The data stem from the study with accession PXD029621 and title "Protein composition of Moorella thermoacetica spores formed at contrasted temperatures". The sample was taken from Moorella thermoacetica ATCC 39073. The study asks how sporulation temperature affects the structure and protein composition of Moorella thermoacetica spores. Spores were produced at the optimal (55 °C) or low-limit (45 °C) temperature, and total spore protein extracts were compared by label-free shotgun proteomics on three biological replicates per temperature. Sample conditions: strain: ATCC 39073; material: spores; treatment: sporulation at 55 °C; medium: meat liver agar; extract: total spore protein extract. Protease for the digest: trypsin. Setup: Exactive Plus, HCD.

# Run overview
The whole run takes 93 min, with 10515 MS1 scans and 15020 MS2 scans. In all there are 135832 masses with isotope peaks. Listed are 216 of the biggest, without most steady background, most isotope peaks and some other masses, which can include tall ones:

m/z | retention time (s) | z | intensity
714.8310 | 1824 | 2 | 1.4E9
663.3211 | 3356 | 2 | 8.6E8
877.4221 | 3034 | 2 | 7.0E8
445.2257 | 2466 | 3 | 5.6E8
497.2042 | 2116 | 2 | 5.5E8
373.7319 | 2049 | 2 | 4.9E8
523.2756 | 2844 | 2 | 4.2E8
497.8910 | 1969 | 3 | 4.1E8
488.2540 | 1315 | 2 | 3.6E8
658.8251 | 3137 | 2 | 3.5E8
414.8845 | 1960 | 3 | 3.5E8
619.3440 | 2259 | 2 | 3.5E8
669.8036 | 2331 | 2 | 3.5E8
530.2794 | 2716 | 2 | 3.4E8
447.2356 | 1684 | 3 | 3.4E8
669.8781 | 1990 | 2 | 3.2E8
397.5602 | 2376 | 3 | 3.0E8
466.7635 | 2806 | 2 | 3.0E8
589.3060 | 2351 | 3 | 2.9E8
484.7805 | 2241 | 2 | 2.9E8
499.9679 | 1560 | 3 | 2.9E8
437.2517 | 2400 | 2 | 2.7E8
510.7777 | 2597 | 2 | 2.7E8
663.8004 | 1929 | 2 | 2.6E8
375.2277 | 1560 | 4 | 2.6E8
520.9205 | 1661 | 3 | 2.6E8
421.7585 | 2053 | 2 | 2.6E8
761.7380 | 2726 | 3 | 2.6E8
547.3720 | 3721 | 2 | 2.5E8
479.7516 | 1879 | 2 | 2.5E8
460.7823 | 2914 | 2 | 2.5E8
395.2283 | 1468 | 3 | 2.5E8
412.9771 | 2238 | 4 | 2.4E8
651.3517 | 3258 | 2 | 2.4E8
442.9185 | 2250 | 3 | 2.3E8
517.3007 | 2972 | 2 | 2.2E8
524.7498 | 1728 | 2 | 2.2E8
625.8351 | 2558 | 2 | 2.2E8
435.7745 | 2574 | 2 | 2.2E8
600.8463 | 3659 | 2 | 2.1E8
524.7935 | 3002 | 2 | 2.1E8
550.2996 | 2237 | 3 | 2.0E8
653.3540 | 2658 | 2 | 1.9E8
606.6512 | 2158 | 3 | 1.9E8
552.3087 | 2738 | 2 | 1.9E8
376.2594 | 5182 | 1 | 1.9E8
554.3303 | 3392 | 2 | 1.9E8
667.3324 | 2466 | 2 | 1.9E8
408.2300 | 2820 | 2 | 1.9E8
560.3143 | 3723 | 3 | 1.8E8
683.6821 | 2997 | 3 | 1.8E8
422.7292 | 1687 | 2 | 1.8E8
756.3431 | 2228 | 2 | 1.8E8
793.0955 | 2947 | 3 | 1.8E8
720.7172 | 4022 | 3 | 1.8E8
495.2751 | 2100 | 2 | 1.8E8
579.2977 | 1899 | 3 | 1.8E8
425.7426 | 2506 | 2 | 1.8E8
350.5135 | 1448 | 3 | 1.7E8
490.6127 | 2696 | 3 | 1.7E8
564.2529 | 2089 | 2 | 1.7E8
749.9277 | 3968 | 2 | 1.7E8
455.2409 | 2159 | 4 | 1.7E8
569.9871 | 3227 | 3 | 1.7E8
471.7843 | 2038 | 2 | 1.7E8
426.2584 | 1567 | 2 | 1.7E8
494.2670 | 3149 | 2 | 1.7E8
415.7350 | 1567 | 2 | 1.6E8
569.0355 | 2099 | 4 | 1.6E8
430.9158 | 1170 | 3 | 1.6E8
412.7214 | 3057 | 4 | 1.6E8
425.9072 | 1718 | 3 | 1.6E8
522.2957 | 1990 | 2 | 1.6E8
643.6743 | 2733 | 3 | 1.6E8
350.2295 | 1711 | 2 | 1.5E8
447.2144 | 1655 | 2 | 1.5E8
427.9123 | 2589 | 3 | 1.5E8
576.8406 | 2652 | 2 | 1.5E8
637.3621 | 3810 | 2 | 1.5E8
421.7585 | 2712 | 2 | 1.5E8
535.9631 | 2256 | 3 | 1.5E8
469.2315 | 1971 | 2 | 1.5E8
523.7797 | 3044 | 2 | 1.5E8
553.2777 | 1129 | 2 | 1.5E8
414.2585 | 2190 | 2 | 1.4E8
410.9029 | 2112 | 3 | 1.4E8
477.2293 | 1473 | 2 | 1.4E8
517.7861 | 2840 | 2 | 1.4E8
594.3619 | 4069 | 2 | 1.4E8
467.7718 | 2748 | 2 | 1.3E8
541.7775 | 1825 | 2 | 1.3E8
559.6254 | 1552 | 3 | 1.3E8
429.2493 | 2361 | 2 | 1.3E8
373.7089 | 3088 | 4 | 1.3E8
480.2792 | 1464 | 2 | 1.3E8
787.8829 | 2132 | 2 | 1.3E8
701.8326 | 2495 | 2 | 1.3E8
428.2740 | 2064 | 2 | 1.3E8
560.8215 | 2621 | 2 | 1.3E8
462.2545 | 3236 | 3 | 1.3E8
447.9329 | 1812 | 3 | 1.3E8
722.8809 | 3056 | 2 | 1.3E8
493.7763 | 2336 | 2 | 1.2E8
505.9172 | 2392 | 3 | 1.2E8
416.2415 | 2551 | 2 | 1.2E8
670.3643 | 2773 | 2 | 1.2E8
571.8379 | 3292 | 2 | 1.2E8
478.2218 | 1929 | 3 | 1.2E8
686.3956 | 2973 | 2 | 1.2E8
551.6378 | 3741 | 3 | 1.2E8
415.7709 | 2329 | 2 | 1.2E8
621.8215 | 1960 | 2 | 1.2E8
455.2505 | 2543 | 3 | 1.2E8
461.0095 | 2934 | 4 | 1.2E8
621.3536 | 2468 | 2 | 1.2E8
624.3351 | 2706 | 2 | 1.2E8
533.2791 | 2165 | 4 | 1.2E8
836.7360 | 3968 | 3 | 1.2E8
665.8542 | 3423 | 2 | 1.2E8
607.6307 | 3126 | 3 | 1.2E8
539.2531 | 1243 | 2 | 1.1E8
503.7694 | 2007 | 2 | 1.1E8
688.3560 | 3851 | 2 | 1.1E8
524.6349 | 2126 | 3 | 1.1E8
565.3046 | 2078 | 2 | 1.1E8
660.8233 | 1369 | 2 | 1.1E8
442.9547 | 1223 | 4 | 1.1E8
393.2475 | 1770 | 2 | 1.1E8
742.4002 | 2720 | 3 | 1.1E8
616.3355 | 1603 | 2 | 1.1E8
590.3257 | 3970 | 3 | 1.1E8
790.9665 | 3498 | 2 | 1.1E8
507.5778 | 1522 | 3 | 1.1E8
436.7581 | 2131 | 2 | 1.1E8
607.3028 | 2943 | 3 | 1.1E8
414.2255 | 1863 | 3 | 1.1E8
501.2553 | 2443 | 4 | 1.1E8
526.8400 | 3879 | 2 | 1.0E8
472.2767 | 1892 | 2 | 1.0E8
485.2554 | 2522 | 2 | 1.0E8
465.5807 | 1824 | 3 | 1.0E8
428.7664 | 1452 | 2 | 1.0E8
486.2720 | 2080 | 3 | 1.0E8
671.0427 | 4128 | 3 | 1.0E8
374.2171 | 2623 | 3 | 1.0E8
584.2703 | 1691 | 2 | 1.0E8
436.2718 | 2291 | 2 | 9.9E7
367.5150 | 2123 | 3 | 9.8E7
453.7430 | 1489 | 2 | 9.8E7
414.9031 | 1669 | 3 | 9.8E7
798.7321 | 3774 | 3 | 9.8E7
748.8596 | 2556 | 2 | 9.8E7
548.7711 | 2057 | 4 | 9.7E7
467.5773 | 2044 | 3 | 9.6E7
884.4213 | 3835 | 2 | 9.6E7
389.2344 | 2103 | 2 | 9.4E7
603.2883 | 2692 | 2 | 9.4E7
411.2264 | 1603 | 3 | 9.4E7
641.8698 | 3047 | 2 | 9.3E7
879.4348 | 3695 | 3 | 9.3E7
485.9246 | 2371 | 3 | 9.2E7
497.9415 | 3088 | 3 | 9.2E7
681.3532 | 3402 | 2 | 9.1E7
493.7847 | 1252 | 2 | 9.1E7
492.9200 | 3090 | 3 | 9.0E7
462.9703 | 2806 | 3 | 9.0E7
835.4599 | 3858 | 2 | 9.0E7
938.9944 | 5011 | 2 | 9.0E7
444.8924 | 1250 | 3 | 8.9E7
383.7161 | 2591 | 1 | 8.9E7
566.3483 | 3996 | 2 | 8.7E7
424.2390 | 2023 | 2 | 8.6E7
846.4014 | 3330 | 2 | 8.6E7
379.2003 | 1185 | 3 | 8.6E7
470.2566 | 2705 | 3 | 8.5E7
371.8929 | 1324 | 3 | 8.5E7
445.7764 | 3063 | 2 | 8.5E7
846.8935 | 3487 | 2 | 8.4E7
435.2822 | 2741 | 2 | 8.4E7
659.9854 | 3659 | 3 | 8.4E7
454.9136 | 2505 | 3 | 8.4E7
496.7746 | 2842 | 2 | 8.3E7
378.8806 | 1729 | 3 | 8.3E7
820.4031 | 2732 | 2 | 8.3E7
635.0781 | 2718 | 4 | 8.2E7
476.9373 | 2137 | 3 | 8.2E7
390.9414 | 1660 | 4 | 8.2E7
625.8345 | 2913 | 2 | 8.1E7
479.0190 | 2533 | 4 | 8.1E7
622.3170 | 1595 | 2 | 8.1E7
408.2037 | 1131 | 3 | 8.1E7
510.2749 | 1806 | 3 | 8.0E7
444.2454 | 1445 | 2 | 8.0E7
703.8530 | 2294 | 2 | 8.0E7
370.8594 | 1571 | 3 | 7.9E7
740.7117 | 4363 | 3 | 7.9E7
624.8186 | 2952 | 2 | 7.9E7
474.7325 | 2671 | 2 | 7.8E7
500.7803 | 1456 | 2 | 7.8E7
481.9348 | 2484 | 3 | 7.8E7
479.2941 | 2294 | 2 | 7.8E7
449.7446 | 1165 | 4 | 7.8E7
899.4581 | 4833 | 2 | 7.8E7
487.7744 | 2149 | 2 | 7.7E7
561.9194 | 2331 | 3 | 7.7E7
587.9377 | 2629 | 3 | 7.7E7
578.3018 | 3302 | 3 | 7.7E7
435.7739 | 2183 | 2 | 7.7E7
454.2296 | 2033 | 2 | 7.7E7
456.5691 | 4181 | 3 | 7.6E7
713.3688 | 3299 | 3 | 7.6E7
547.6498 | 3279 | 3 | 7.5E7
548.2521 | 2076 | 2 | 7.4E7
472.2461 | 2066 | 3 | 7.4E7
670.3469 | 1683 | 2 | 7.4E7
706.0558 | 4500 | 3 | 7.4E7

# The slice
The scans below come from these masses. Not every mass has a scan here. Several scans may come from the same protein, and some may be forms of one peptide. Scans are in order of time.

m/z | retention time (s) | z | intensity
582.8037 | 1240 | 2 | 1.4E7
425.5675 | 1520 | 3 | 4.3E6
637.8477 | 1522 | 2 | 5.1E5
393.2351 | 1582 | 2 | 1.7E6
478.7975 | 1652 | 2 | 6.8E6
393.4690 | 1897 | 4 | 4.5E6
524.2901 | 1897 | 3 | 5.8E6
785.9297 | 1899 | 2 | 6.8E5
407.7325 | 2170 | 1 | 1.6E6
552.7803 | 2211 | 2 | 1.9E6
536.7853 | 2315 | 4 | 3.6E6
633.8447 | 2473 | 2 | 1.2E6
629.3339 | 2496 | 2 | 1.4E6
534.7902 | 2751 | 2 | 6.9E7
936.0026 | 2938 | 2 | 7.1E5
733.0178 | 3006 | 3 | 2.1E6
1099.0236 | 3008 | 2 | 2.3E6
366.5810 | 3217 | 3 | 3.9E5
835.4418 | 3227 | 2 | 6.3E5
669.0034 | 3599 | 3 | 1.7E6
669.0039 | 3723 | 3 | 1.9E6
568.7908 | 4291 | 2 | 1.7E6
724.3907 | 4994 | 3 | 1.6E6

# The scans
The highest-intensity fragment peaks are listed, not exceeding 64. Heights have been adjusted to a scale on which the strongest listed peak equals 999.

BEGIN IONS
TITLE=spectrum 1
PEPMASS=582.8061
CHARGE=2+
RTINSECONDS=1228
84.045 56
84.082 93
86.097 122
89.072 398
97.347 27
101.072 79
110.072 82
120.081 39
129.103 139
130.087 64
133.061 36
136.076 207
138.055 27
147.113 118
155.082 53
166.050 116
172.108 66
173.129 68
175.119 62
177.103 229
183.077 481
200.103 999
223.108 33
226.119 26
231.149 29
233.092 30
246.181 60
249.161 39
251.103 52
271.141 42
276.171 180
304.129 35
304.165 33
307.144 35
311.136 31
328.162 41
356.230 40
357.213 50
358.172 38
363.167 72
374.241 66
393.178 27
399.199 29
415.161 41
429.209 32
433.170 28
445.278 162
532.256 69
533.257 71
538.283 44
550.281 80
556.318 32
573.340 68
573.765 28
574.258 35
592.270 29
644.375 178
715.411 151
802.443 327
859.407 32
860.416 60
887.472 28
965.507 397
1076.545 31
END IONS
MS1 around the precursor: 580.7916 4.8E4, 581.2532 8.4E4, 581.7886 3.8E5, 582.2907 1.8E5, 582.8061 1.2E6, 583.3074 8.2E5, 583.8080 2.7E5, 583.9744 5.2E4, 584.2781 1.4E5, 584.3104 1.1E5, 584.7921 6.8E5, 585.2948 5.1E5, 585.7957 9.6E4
Peak labels: y1+ +K 147.11 | y2+ +V 246.18 | y3+ +Q 374.24 | y4+ +A 445.28 | y5+ +Q 573.34 | y6+ +A 644.38 | y7+ +A 715.41 | y8+ +S 802.44 | y9+ +Y 965.51 | b2+ +AQ 200.10 | b3+ +Y 363.17 | b6+ +SAA 592.27 | y1-H2O+ 129.10 | y1-NH3+ 130.09 | y3-H2O+ 356.23 | y3-NH3+ 357.21 | y10-NH3+ 1076.55 | y10-H2O++ 538.28 | b2-NH3+ 183.08 | b4-NH3+ 433.17 | b6-H2O+ 574.26 | a2+ 172.11 | int. YS-CO 223.11 | int. YS-H2O 233.09 | int. YS 251.10 | int. AAQ 271.14 | int. QAQ 328.16 | int. SAAQ 358.17 | int. YSAA 393.18 | int. AQAQ 399.20 | immonium Q-NH3 84.05 | immonium K-NH3 84.08 | immonium Q 101.07 | immonium Y 136.08
Best candidate: AQYSAAQAQVK
How sure: secure
Also possible: none in contention

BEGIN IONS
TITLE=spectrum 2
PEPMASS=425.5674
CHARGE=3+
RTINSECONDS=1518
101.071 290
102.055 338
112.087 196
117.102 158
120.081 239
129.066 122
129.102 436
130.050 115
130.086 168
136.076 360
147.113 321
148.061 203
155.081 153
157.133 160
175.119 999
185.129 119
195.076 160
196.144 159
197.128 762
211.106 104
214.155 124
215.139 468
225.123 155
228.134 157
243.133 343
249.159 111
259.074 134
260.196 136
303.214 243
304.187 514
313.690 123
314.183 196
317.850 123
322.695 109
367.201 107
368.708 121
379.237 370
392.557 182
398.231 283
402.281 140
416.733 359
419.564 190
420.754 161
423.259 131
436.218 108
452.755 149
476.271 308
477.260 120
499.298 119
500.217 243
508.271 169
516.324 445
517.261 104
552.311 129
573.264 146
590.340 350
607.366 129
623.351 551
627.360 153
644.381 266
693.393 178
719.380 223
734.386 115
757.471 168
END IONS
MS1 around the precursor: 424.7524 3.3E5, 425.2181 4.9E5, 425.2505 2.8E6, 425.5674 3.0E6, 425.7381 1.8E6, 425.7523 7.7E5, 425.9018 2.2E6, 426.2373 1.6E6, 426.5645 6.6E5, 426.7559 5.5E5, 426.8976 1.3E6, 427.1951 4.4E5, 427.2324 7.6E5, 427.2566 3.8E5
Peak labels: y1+ +R 175.12 | y2+ +K 303.21 | y3+ +V 402.28 | y4+ +N 516.32 | y5+ +Q 644.38 | y5++ 322.70 | y6+ +L 757.47 | y6++ 379.24 | y7++ +M[+15.9949] 452.76 | y4-NH3+ 499.30 | y5-NH3+ 627.36 | y5-NH3++ 314.18 | y7-CH4SO++ 420.75 | y8-H2O++ 508.27 | b2-NH3+ 225.12 | b4-H2O+ 500.22 | a1+ 101.07 | a2+ 214.16 | p-H2O+++ 419.56 | immonium E 102.06 | immonium R-NH3 112.09
Best candidate: QLEM[+15.9949]LQNVKR
How sure: secure
Also possible: none in contention

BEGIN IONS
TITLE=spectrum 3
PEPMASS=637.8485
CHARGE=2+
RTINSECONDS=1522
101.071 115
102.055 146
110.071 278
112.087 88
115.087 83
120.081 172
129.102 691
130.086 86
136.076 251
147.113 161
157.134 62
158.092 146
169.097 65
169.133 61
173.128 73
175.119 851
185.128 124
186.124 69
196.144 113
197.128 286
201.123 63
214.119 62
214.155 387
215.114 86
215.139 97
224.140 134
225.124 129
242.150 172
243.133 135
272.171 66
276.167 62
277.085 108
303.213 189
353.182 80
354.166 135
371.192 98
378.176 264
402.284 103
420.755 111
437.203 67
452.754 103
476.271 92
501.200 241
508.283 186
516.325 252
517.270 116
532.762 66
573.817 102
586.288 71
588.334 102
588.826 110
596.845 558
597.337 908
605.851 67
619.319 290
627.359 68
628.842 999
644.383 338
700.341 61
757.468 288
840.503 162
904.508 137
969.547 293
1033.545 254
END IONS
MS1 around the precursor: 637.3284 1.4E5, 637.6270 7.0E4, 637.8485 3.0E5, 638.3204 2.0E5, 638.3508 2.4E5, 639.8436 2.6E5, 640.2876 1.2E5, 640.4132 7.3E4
The same neutral mass as scan 2, in a different charge state and at about the same time. Shared peaks include scan 2's y1+, y2+, y3+, y4+, y5+, y6+ and y7++.
Peak labels: y1+ +R 175.12 | y2+ +K 303.21 | y3+ +V 402.28 | y4+ +N 516.33 | y5+ +Q 644.38 | y6+ +L 757.47 | y7+ +M[+15.9949] 904.51 | y7++ 452.75 | y8+ +E 1033.55 | y9++ +L 573.82 | b2+ +QL 242.15 | b3+ +E 371.19 | y1-NH3+ 158.09 | y5-NH3+ 627.36 | y7-CH4SO+ 840.50 | y7-CH4SO++ 420.76 | y8-CH4SO+ 969.55 | b2-H2O+ 224.14 | b2-NH3+ 225.12 | b3-H2O+ 353.18 | b3-NH3+ 354.17 | b4-NH3+ 501.20 | a1+ 101.07 | a2+ 214.16 | p-CH4SO++ 605.85 | p-H2O++ 628.84 | int. NV-CO 186.12 | int. NV 214.12 | int. LE-CO 215.14 | int. LE 243.13 | int. EM[+15.9949] 277.09 | immonium E 102.06 | immonium R-NH3 112.09
Best candidate: QLEM[+15.9949]LQNVKR
How sure: secure
Also possible: none in contention

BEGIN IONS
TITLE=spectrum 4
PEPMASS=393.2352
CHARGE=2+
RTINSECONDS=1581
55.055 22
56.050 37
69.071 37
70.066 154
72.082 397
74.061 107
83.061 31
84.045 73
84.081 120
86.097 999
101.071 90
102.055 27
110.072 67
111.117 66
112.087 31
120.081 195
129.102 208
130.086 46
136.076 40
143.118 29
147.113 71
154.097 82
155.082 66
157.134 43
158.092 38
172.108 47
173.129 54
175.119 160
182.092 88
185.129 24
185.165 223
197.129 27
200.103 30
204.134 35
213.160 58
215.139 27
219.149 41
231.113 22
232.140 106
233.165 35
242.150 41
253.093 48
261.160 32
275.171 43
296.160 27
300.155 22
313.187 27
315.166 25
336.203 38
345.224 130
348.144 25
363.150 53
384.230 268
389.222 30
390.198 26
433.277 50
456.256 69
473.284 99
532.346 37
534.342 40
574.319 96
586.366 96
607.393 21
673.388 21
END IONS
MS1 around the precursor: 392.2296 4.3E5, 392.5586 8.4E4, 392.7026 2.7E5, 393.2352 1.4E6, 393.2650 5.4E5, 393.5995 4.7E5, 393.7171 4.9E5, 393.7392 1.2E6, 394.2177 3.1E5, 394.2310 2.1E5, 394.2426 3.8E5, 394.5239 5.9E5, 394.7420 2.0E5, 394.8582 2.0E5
Peak labels: y1+ +R 175.12 | y2+ +G 232.14 | y3+ +L 345.22 | y4+ +Q 473.28 | y5+ +L 586.37 | b2+ +QA 200.10 | b3+ +L 313.19 | y1-NH3+ 158.09 | y4-NH3+ 456.26 | b2-H2O+ 182.09 | b3-NH3+ 296.16 | a1+ 101.07 | a2+ 172.11 | p-H2O++ 384.23 | int. AL-CO 157.13 | int. AL 185.13 | int. LQ 242.15 | immonium Q-NH3 84.05 | immonium L/I 86.10 | immonium R-NH3 112.09
Best candidate: QALQLGR
How sure: secure
Also possible: none in contention

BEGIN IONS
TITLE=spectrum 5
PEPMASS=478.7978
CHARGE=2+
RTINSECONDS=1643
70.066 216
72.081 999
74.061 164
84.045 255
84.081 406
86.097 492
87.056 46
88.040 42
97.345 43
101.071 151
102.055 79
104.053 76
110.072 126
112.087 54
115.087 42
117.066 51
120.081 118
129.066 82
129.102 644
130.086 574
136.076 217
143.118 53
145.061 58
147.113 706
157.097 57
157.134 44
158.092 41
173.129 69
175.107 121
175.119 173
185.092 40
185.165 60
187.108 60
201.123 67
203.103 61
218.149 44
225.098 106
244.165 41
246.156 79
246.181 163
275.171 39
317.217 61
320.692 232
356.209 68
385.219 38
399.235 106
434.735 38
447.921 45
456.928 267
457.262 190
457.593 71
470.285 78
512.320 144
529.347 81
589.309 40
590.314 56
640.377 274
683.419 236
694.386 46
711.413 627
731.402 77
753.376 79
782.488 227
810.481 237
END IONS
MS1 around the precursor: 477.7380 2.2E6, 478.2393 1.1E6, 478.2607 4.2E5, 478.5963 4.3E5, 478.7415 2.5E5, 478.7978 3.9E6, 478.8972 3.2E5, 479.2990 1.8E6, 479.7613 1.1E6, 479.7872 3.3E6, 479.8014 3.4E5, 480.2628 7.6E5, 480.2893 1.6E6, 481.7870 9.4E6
Peak labels: y1+ +K 147.11 | y2+ +V 246.18 | y3+ +A 317.22 | b3+ +RLE 399.24 | b4+ +L 512.32 | b5+ +Q 640.38 | b5++ 320.69 | b6+ +A 711.41 | b6++ 356.21 | b7+ +V 810.48 | y1-H2O+ 129.10 | y1-NH3+ 130.09 | b6-NH3+ 694.39 | a6+ 683.42 | a7+ 782.49 | p-NH3++ 470.29 | immonium V 72.08 | immonium E-H2O 84.05 | immonium K-NH3 84.08 | immonium L/I 86.10 | immonium Q 101.07 | immonium E 102.06 | immonium R-NH3 112.09
Best candidate: RLELQAVK
How sure: secure
Also possible: none in contention

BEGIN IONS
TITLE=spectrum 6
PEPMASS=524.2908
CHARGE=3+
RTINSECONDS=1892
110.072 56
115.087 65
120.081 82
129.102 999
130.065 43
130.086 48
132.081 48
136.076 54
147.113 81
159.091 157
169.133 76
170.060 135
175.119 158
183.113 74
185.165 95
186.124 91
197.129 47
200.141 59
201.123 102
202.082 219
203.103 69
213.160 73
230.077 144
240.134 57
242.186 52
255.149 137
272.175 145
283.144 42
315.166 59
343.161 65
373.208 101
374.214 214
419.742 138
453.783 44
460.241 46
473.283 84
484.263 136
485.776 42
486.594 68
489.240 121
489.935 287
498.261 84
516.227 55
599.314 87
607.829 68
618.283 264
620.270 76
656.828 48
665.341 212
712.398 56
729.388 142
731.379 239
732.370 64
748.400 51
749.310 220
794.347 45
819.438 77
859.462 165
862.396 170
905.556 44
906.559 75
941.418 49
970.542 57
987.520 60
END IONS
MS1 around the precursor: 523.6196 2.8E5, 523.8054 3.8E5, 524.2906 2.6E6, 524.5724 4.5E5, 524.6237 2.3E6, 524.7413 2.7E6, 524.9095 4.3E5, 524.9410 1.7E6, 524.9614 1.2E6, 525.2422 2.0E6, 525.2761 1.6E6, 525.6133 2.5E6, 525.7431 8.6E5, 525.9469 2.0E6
Peak labels: y1+ +R 175.12 | y3+ +QA 374.21 | y4+ +D 489.24 | y5+ +E 618.28 | y7+ +KL 859.46 | y8+ +Q 987.52 | y10++ +NL 607.83 | y11++ +D 665.34 | y12++ +K 729.39 | y12+++ 486.59 | b2+ +LK 242.19 | b6+ 712.40 | y10-NH3++ 599.31 | y11-NH3++ 656.83 | int. DNL 343.16
Best candidate: LKDNLQKLEDQAR
How sure: secure
Also possible: none in contention
Likely also present: WLEC[+57.0215]SPEK, 2+, precursor 524.74. Ions: y1+ 147.11 | y3+ 373.21 | y4+ 460.24 | y5+ 620.27 | y6+ 749.31 | y7+ 862.40

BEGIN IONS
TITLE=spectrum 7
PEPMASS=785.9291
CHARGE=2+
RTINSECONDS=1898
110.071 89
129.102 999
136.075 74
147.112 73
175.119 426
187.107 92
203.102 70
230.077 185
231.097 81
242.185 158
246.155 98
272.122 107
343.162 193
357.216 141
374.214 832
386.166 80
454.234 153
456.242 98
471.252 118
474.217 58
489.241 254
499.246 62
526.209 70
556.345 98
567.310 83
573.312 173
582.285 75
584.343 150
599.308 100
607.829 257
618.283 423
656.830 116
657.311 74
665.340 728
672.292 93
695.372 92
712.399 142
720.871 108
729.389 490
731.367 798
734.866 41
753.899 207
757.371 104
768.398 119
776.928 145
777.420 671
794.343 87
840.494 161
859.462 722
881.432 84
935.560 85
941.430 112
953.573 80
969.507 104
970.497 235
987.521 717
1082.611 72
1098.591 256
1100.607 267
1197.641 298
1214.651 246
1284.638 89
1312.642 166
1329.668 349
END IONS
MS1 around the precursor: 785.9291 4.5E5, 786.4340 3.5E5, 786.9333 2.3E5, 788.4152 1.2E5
The same neutral mass as scan 6, in a different charge state and at about the same time. Recurring here: scan 6's y3+, y4+, y5+, y7+, y8+, y10++, y11++ and y12++.
Peak labels: y1+ +R 175.12 | y2+ +A 246.16 | y3+ +Q 374.21 | y4+ +D 489.24 | y5+ +E 618.28 | y6+ +L 731.37 | y7+ +K 859.46 | y8+ +Q 987.52 | y9+ +L 1100.61 | y10+ +N 1214.65 | y10++ 607.83 | y11+ +D 1329.67 | y11++ 665.34 | y12++ +K 729.39 | b2+ +LK 242.19 | b3+ +D 357.22 | b4+ +N 471.25 | b5+ +L 584.34 | b6+ +Q 712.40 | b7+ +K 840.49 | b8+ +L 953.57 | b9+ +E 1082.61 | b10+ +D 1197.64 | y8-H2O+ 969.51 | y8-NH3+ 970.50 | y10-NH3++ 599.31 | y11-NH3+ 1312.64 | y11-NH3++ 656.83 | y12-NH3++ 720.87 | b4-NH3+ 454.23 | b5-NH3+ 567.31 | b6-NH3+ 695.37 | b8-H2O+ 935.56 | a5+ 556.35 | p-H2O++ 776.93 | p-NH3++ 777.42 | int. DN 230.08 | int. DNL 343.16
Best candidate: LKDNLQKLEDQAR
How sure: secure
Also possible: none in contention

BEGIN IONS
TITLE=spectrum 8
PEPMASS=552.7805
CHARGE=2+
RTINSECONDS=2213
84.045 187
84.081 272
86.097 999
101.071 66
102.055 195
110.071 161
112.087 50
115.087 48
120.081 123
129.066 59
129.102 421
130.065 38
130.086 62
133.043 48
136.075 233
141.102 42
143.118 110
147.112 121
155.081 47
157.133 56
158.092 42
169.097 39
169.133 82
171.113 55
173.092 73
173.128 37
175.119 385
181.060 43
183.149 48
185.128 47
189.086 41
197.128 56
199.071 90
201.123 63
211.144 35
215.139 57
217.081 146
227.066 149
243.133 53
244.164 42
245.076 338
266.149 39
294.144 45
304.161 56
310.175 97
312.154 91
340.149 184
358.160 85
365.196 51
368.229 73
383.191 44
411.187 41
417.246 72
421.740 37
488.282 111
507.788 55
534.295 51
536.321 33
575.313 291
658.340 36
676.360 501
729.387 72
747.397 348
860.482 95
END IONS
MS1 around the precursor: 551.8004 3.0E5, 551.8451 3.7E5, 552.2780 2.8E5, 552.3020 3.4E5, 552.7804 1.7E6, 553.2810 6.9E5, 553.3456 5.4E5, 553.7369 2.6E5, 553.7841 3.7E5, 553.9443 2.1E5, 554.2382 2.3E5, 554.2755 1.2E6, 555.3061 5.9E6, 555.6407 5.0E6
Peak labels: y1+ +R 175.12 | y2+ +E 304.16 | y3+ +L 417.25 | y4+ +A 488.28 | y5+ +S 575.31 | y6+ +T 676.36 | y7+ +A 747.40 | y8+ +L 860.48 | b2+ +ED 245.08 | b3+ +L 358.16 | y1-NH3+ 158.09 | y7-H2O+ 729.39 | y7-H2O++ 365.20 | y8-H2O++ 421.74 | b2-H2O+ 227.07 | b3-H2O+ 340.15 | b4-H2O+ 411.19 | a1+ 102.06 | a2+ 217.08 | int. AT-H2O 155.08 | int. LA-CO 157.13 | int. AT 173.09 | int. LA 185.13 | int. TS 189.09 | int. LE-CO 215.14 | int. LE 243.13 | immonium E-H2O 84.05 | immonium L/I 86.10 | immonium R-NH3 112.09
Best candidate: EDLATSALER
How sure: secure
Also possible: none in contention

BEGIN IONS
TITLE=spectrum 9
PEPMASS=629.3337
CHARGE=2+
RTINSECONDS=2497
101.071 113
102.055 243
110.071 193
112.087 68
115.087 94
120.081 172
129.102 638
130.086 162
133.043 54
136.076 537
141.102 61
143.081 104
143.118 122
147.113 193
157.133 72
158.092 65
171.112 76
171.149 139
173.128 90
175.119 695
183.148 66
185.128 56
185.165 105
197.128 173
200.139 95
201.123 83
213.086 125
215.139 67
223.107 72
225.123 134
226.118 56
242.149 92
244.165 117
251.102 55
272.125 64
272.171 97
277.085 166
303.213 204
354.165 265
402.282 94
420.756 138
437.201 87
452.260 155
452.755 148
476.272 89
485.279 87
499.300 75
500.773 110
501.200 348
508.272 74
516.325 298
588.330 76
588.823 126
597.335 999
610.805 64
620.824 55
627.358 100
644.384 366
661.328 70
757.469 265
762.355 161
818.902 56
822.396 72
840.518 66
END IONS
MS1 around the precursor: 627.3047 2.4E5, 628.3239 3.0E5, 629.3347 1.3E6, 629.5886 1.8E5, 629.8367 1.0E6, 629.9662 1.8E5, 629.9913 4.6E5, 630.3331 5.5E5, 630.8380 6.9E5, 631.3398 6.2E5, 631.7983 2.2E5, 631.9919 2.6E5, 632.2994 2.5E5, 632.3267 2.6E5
Relative to scan 2, the neutral mass is about 17.03 Da lighter. Recurring here: scan 2's y1+, y2+, y3+, y4+, y5+, y6+ and y7++.
Peak labels: y1+ +R 175.12 | y2+ +K 303.21 | y3+ +V 402.28 | y4+ +N 516.33 | y5+ +Q 644.38 | y6+ +L 757.47 | y7++ +M[+15.9949] 452.76 | b2+ +[-17.0265]-QL 225.12 | b3+ +E 354.17 | b4+ +M[+15.9949] 501.20 | y1-NH3+ 158.09 | y4-NH3+ 499.30 | y5-NH3+ 627.36 | y7-CH4SO++ 420.76 | y8-H2O++ 508.27 | b4-CH4SO+ 437.20 | a2+ 197.13 | p-CH4SO++ 597.34 | p-NH3++ 620.82 | immonium Q 101.07 | immonium E 102.06 | immonium R-NH3 112.09
Best candidate: [-17.0265]-QLEM[+15.9949]LQNVKR
How sure: secure
Also possible: none in contention

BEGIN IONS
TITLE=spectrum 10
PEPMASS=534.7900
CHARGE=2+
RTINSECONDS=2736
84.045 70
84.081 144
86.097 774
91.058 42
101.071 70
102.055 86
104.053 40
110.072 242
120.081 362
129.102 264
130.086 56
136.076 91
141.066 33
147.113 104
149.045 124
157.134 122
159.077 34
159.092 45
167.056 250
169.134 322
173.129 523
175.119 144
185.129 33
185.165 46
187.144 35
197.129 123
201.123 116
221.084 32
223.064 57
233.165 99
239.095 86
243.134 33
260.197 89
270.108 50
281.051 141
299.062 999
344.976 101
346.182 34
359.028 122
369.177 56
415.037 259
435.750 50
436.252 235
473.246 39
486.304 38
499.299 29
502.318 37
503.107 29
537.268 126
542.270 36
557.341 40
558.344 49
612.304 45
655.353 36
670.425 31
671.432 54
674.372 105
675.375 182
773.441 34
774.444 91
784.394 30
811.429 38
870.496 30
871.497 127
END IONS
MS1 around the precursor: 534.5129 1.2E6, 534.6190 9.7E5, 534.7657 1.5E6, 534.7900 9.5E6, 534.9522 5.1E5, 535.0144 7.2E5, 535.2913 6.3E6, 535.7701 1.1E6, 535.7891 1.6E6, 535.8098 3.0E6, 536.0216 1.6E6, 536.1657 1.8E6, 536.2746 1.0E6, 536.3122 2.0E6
Peak labels: nothing assigned
Best candidate: no reliable match

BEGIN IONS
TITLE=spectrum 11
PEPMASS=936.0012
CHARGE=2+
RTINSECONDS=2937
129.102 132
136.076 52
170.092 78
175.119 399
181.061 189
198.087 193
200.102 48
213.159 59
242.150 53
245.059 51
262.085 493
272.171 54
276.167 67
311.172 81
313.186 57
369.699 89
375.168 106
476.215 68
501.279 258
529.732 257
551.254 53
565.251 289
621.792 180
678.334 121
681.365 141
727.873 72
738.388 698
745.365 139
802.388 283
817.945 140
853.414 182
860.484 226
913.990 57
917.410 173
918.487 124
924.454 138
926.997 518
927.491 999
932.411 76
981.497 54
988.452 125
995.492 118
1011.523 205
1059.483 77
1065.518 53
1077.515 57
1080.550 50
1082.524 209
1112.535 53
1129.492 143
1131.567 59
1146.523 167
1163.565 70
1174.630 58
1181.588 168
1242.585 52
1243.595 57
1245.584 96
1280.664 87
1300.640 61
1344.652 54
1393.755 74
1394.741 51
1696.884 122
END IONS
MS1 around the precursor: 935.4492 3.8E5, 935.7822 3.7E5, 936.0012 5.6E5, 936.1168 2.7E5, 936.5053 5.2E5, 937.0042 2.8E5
Compared with scan 8, this peptide measures about 766.44 Da heavier. Shared peaks include that scan's y1+ and y8+. Shifted by that mass: scan 8's b2+ to 1011.52 (b9+ here).
Peak labels: y1+ +R 175.12 | y8+ 860.48 | b2+ +QA 200.10 | b3+ +L 313.19 | b9+ 1011.52 | b16+ 1696.88 | y12-NH3+ 1300.64 | p-H2O++ 927.00 | p-NH3++ 927.49
Best candidate: QALQLGREDLATSALER
How sure: probable
Also possible: none in contention

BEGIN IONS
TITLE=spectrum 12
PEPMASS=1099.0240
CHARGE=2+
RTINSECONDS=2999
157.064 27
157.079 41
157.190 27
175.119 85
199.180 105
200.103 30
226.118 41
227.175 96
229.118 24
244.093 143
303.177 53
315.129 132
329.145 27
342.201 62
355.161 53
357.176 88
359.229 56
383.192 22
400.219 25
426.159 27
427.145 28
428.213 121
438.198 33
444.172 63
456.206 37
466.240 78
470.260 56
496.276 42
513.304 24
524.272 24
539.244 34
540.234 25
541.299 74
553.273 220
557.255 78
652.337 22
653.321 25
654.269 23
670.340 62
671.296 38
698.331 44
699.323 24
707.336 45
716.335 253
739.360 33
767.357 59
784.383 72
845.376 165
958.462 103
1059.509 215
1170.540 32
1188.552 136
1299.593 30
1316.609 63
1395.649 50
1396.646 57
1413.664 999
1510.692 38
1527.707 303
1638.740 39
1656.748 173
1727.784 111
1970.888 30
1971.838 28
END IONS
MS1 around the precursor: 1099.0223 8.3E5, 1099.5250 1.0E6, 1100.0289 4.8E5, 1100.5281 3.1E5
Peak labels: y1+ +R 175.12 | y2+ +Q 303.18 | y3+ +Y 466.24 | y4+ +S 553.27 | y5+ +Y 716.34 | y6+ +E 845.38 | y7+ +L 958.46 | y8+ +T 1059.51 | y9+ +E 1188.55 | y10+ +Q 1316.61 | y11+ +P 1413.66 | y11++ 707.34 | y12+ +N 1527.71 | y13+ +E 1656.75 | y14+ +A 1727.78 | b2+ +IL 227.18 | b3+ +D 342.20 | b4+ +Q 470.26 | b5+ +A 541.30 | b6+ +E 670.34 | b7+ +N 784.38 | y5-H2O+ 698.33 | y9-H2O+ 1170.54 | y10-NH3+ 1299.59 | y11-H2O+ 1395.65 | y11-NH3+ 1396.65 | y12-NH3+ 1510.69 | y13-H2O+ 1638.74 | b5-NH3+ 524.27 | b7-NH3+ 767.36 | a2+ 199.18 | a5+ 513.30 | int. QA 200.10 | int. PQ 226.12 | int. LD 229.12 | int. DQ 244.09 | int. DQA 315.13 | int. QAE 329.15 | int. PQE 355.16 | int. LDQ 357.18 | int. LDQA 428.21 | int. DQAE 444.17 | int. PQET 456.21
Best candidate: ILDQAENPQETLEYSYQR
How sure: secure
Also possible: none in contention

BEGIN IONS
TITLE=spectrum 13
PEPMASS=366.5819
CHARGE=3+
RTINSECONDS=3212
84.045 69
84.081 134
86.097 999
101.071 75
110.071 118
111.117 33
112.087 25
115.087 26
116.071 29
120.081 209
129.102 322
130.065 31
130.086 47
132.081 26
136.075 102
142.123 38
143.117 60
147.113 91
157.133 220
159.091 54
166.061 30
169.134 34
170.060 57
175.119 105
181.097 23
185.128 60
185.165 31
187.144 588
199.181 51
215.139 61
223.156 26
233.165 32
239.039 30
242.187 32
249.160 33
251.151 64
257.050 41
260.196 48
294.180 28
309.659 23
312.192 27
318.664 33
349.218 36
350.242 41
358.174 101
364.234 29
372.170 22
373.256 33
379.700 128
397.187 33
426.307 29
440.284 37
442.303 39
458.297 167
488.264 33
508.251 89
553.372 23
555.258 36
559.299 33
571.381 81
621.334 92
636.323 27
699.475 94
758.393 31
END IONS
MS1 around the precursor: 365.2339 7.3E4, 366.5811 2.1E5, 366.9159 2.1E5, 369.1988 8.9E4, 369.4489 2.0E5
Peak labels: y1+ +K 147.11 | y2+ +L 260.20 | y4+ +PT 458.30 | y5+ +L 571.38 | y6+ +K 699.48 | y6++ 350.24 | y8++ +AI 442.30 | b2+ +TI 215.14 | y1-H2O+ 129.10 | y1-NH3+ 130.09 | y2-H2O+ 242.19 | y4-H2O+ 440.28 | y5-H2O+ 553.37 | a2+ 187.14 | int. IA-CO 157.13 | int. IA 185.13 | int. LPT-H2O 294.18 | int. LPT 312.19 | int. IAIK 426.31 | immonium K-NH3 84.08 | immonium L/I 86.10
Best candidate: TIAIKLPTLK
How sure: secure
Also possible: none in contention

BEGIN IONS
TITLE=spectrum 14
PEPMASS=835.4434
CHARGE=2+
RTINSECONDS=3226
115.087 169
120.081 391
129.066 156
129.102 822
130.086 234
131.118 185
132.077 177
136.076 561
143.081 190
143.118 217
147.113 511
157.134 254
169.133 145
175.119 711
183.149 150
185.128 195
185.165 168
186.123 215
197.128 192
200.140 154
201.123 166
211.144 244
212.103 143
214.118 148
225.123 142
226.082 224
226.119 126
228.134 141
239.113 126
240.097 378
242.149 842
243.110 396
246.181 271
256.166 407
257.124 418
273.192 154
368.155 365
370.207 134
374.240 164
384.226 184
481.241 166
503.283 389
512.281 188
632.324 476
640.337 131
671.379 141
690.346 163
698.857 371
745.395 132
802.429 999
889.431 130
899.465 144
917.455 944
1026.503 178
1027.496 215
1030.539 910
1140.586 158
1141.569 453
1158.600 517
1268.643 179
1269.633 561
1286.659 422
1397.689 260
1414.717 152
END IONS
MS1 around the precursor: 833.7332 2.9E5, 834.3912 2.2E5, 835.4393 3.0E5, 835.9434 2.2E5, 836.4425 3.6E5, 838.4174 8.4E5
Peak labels: y1+ +K 147.11 | y2+ +V 246.18 | y3+ +Q 374.24 | y4+ +E 503.28 | y5+ +E 632.32 | y7+ +GL 802.43 | y8+ +D 917.46 | y9+ +L 1030.54 | y10+ +Q 1158.60 | y11+ +Q 1286.66 | y12+ +Q 1414.72 | b2+ +AA 143.08 | b3+ +I 256.17 | b4+ +Q 384.23 | b5+ +Q 512.28 | b6+ +Q 640.34 | y1-H2O+ 129.10 | y1-NH3+ 130.09 | y10-H2O+ 1140.59 | y10-NH3+ 1141.57 | y11-H2O+ 1268.64 | y11-NH3+ 1269.63 | y12-NH3+ 1397.69 | y12-H2O++ 698.86 | a2+ 115.09 | int. AI-CO 157.13 | int. AI 185.13 | int. QV-CO 200.14 | int. QV 228.13 | int. IQ 242.15 | int. QQ 257.12 | int. IQQ 370.21
Best candidate: AAIQQQLDGLEEQVK
How sure: secure
Also possible: none in contention

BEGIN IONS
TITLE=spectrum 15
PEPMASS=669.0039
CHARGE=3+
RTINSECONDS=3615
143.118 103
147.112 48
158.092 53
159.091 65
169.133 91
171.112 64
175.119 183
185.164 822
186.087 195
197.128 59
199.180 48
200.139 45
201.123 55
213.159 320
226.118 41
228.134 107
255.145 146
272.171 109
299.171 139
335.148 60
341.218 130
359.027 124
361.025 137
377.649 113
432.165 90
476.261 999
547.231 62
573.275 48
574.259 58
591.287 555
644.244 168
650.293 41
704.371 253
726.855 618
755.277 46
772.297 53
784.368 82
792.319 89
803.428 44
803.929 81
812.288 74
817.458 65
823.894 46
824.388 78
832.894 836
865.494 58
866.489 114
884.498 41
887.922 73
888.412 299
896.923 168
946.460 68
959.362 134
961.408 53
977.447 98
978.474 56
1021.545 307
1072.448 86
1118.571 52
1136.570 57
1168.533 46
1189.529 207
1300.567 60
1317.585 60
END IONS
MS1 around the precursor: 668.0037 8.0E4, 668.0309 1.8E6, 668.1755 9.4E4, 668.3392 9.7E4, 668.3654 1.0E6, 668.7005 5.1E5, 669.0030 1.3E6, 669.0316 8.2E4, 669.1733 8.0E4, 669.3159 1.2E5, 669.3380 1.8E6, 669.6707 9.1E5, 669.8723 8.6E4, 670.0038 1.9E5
Peak labels: y1+ +R 175.12 | y2+ +P 272.17 | y4+ +GF 476.26 | y5+ +D 591.29 | y6+ +L 704.37 | y7+ +L 817.46 | y9+ +GF 1021.55 | y10+ +D 1136.57 | y12++ +C[+57.0215]R 726.86 | y13++ +D 784.37 | y14++ +P 832.89 | y16++ +AR 946.46 | y1-NH3+ 158.09 | y2-NH3+ 255.15 | y5-H2O+ 573.28 | y5-NH3+ 574.26 | y14-H2O++ 823.89 | y14-NH3++ 824.39 | int. DC[+57.0215]R 432.17 | int. PDC[+57.0215]RD 644.24
Best candidate: LARPDC[+57.0215]RDGFLLDGFPR
How sure: probable
Also possible: none in contention

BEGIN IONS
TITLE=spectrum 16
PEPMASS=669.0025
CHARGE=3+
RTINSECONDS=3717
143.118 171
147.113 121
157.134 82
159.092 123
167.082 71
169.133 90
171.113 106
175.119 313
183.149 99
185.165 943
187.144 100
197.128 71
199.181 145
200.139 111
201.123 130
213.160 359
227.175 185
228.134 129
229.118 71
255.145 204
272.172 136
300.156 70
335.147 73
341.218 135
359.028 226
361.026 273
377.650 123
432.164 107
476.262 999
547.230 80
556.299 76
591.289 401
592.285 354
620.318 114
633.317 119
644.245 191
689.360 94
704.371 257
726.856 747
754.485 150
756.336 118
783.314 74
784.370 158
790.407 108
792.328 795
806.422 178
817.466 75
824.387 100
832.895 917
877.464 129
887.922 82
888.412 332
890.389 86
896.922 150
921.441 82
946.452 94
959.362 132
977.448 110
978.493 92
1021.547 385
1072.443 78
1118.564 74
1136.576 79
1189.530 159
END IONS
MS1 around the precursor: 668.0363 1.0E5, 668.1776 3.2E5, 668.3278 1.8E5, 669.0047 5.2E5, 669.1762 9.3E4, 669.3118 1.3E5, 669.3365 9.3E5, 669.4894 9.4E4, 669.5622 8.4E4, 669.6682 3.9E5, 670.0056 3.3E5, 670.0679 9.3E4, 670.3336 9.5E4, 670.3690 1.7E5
The same precursor as scan 15, but 2 min later. Recurring here: scan 15's y4+, y5+, y6+, y9+, y10+, y12++, y13++ and y14++.
Peak labels: y1+ +R 175.12 | y2+ +P 272.17 | y4+ +GF 476.26 | y5+ +D 591.29 | y6+ +L 704.37 | y9+ +GFL 1021.55 | y10+ +D 1136.58 | y12++ +C[+57.0215]R 726.86 | y13++ +D 784.37 | y14++ +P 832.90 | y2-NH3+ 255.15 | y10-H2O+ 1118.56 | y14-NH3++ 824.39 | a2+ 157.13 | int. DC[+57.0215]R 432.16 | int. PDC[+57.0215]RD 644.25
Best candidate: LARPDC[+57.0215]RDGFLLDGFPR
How sure: probable
Also possible: none in contention

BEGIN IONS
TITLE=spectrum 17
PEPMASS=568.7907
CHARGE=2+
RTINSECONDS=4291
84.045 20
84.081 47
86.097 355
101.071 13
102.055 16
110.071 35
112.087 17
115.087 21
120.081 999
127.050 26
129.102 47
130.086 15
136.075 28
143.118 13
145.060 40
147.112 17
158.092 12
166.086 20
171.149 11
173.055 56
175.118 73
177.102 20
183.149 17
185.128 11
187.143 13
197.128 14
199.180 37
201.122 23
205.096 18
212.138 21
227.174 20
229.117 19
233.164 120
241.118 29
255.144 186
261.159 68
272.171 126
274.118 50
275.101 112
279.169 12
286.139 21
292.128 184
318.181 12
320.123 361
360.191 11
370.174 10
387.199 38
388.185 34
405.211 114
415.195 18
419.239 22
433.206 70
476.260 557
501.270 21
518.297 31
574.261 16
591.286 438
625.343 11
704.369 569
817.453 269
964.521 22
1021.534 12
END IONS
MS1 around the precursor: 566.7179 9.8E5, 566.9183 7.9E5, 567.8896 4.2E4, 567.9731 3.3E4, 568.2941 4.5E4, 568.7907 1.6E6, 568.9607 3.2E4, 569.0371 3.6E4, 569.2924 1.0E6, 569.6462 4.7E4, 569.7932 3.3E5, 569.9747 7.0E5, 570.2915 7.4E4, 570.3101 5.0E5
Relative to scan 16, this peptide measures about 868.42 Da lighter. The peaks in common include scan 16's y1+, y2+, y4+, y5+, y6+ and y9+.
Peak labels: y1+ +R 175.12 | y2+ +P 272.17 | y3+ +F 419.24 | y4+ +G 476.26 | y5+ +D 591.29 | y6+ +L 704.37 | y7+ +L 817.45 | y8+ +F 964.52 | y9+ +G 1021.53 | b2+ +DG 173.06 | b3+ +F 320.12 | b4+ +L 433.21 | y1-NH3+ 158.09 | y2-NH3+ 255.14 | y5-NH3+ 574.26 | b4-H2O+ 415.20 | a2+ 145.06 | a3+ 292.13 | a4+ 405.21 | int. GF-CO 177.10 | int. LL-CO 199.18 | int. LD-CO 201.12 | int. GF 205.10 | int. LL 227.17 | int. LD 229.12 | int. FL-CO 233.16 | int. FL 261.16 | int. LDG 286.14 | int. GFL 318.18 | immonium L/I 86.10 | immonium R-NH3 112.09 | immonium F 120.08
Best candidate: DGFLLDGFPR
How sure: secure
Also possible: none in contention

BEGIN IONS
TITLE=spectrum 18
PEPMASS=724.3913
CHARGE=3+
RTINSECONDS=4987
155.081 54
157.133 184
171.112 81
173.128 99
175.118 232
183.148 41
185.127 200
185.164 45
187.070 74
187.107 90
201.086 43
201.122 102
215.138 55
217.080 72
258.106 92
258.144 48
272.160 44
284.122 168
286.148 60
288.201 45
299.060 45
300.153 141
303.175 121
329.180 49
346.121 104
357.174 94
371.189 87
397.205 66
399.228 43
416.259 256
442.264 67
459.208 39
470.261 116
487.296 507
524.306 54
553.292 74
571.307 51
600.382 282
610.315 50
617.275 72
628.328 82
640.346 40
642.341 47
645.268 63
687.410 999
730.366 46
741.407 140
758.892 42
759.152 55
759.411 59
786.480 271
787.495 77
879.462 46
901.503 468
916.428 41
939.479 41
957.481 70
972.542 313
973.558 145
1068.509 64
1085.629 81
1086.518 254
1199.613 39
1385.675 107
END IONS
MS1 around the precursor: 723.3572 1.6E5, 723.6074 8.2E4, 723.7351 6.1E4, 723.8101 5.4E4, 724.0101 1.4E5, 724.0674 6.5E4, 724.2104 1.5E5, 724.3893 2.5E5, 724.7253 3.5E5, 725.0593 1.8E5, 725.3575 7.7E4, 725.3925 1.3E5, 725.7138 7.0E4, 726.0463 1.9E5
Peak labels: y1+ +R 175.12 | y2+ +Q 303.18 | y3+ +I 416.26 | y4+ +A 487.30 | y5+ +L 600.38 | y6+ +S 687.41 | y7+ +V 786.48 | y8+ +D 901.50 | y9+ +A 972.54 | y10+ +L 1085.63 | b2+ +IG 171.11 | b3+ +E 300.15 | b4+ +A 371.19 | b5+ +V 470.26 | b6+ +T 571.31 | b7+ +G 628.33 | b8+ +L 741.41 | b10+ +SE 957.48 | b11+ +E 1086.52 | b12+ +L 1199.61 | b14+ +AD 1385.68 | y2-NH3+ 286.15 | y3-NH3+ 399.23 | b6-H2O+ 553.29 | b7-H2O+ 610.32 | b10-H2O+ 939.48 | b11-H2O+ 1068.51 | a3+ 272.16 | a5+ 442.26 | int. LA-CO 157.13 | int. VT-CO 173.13 | int. LA 185.13 | int. GE 187.07 | int. VS 187.11 | int. EA 201.09 | int. VT 201.12 | int. SE 217.08 | int. GEA 258.11 | int. VTG 258.14 | int. AVTG 329.18 | int. SEE 346.12 | int. GEAV 357.17 | int. LSEE 459.21
Best candidate: IGEAVTGLSEELADVSLAIQR
How sure: secure
Also possible: none in contention

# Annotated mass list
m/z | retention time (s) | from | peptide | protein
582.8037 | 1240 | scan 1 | AQYSAAQAQVK | Phage shock protein A, PspA (Q2RKK5)
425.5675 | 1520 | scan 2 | QLEM[+15.9949]LQNVKR | Phage shock protein A, PspA (Q2RKK5)
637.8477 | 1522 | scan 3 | QLEM[+15.9949]LQNVKR | Phage shock protein A, PspA (Q2RKK5)
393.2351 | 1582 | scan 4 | QALQLGR | Phage shock protein A, PspA (Q2RKK5)
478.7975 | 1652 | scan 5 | RLELQAVK | Phage shock protein A, PspA (Q2RKK5)
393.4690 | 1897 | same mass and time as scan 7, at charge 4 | LKDNLQKLEDQAR | Phage shock protein A, PspA (Q2RKK5)
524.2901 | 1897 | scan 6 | LKDNLQKLEDQAR | Phage shock protein A, PspA (Q2RKK5)
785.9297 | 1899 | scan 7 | LKDNLQKLEDQAR | Phage shock protein A, PspA (Q2RKK5)
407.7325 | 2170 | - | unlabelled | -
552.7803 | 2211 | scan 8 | EDLATSALER | Phage shock protein A, PspA (Q2RKK5)
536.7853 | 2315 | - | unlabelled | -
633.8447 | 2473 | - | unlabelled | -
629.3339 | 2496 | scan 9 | [-17.0265]-QLEM[+15.9949]LQNVKR | Phage shock protein A, PspA (Q2RKK5)
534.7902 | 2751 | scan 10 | unlabelled | -
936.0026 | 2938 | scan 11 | QALQLGREDLATSALER | Phage shock protein A, PspA (Q2RKK5)
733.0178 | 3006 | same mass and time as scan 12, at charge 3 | ILDQAENPQETLEYSYQR | Phage shock protein A, PspA (Q2RKK5)
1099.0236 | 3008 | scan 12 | ILDQAENPQETLEYSYQR | Phage shock protein A, PspA (Q2RKK5)
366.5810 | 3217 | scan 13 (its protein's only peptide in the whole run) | TIAIKLPTLK | AAA ATPase (Q2RLR4) (rests on one peptide)
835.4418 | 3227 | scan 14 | AAIQQQLDGLEEQVK | Phage shock protein A, PspA (Q2RKK5)
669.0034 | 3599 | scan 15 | LARPDC[+57.0215]RDGFLLDGFPR | adk
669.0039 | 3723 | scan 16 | LARPDC[+57.0215]RDGFLLDGFPR | adk
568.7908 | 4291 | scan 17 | DGFLLDGFPR | adk
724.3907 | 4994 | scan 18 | IGEAVTGLSEELADVSLAIQR | Phage shock protein A, PspA (Q2RKK5)

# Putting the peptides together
- Scans 1, 2, 3, 4, 5, 6, 7, 8, 9, 11, 12, 14 and 18: 10 peptides of Phage shock protein A, PspA (Moth_0716, Q2RKK5). These scans cover residues 18-45, 56-93, 95-109 and 141-172 of its 233 residues.
- Scans 15, 16 and 17: 2 peptides of Adenylate kinase (adk, A0A1J5NL49, Neomoorella thermoacetica). These scans cover residues 72-88 of its 217 residues.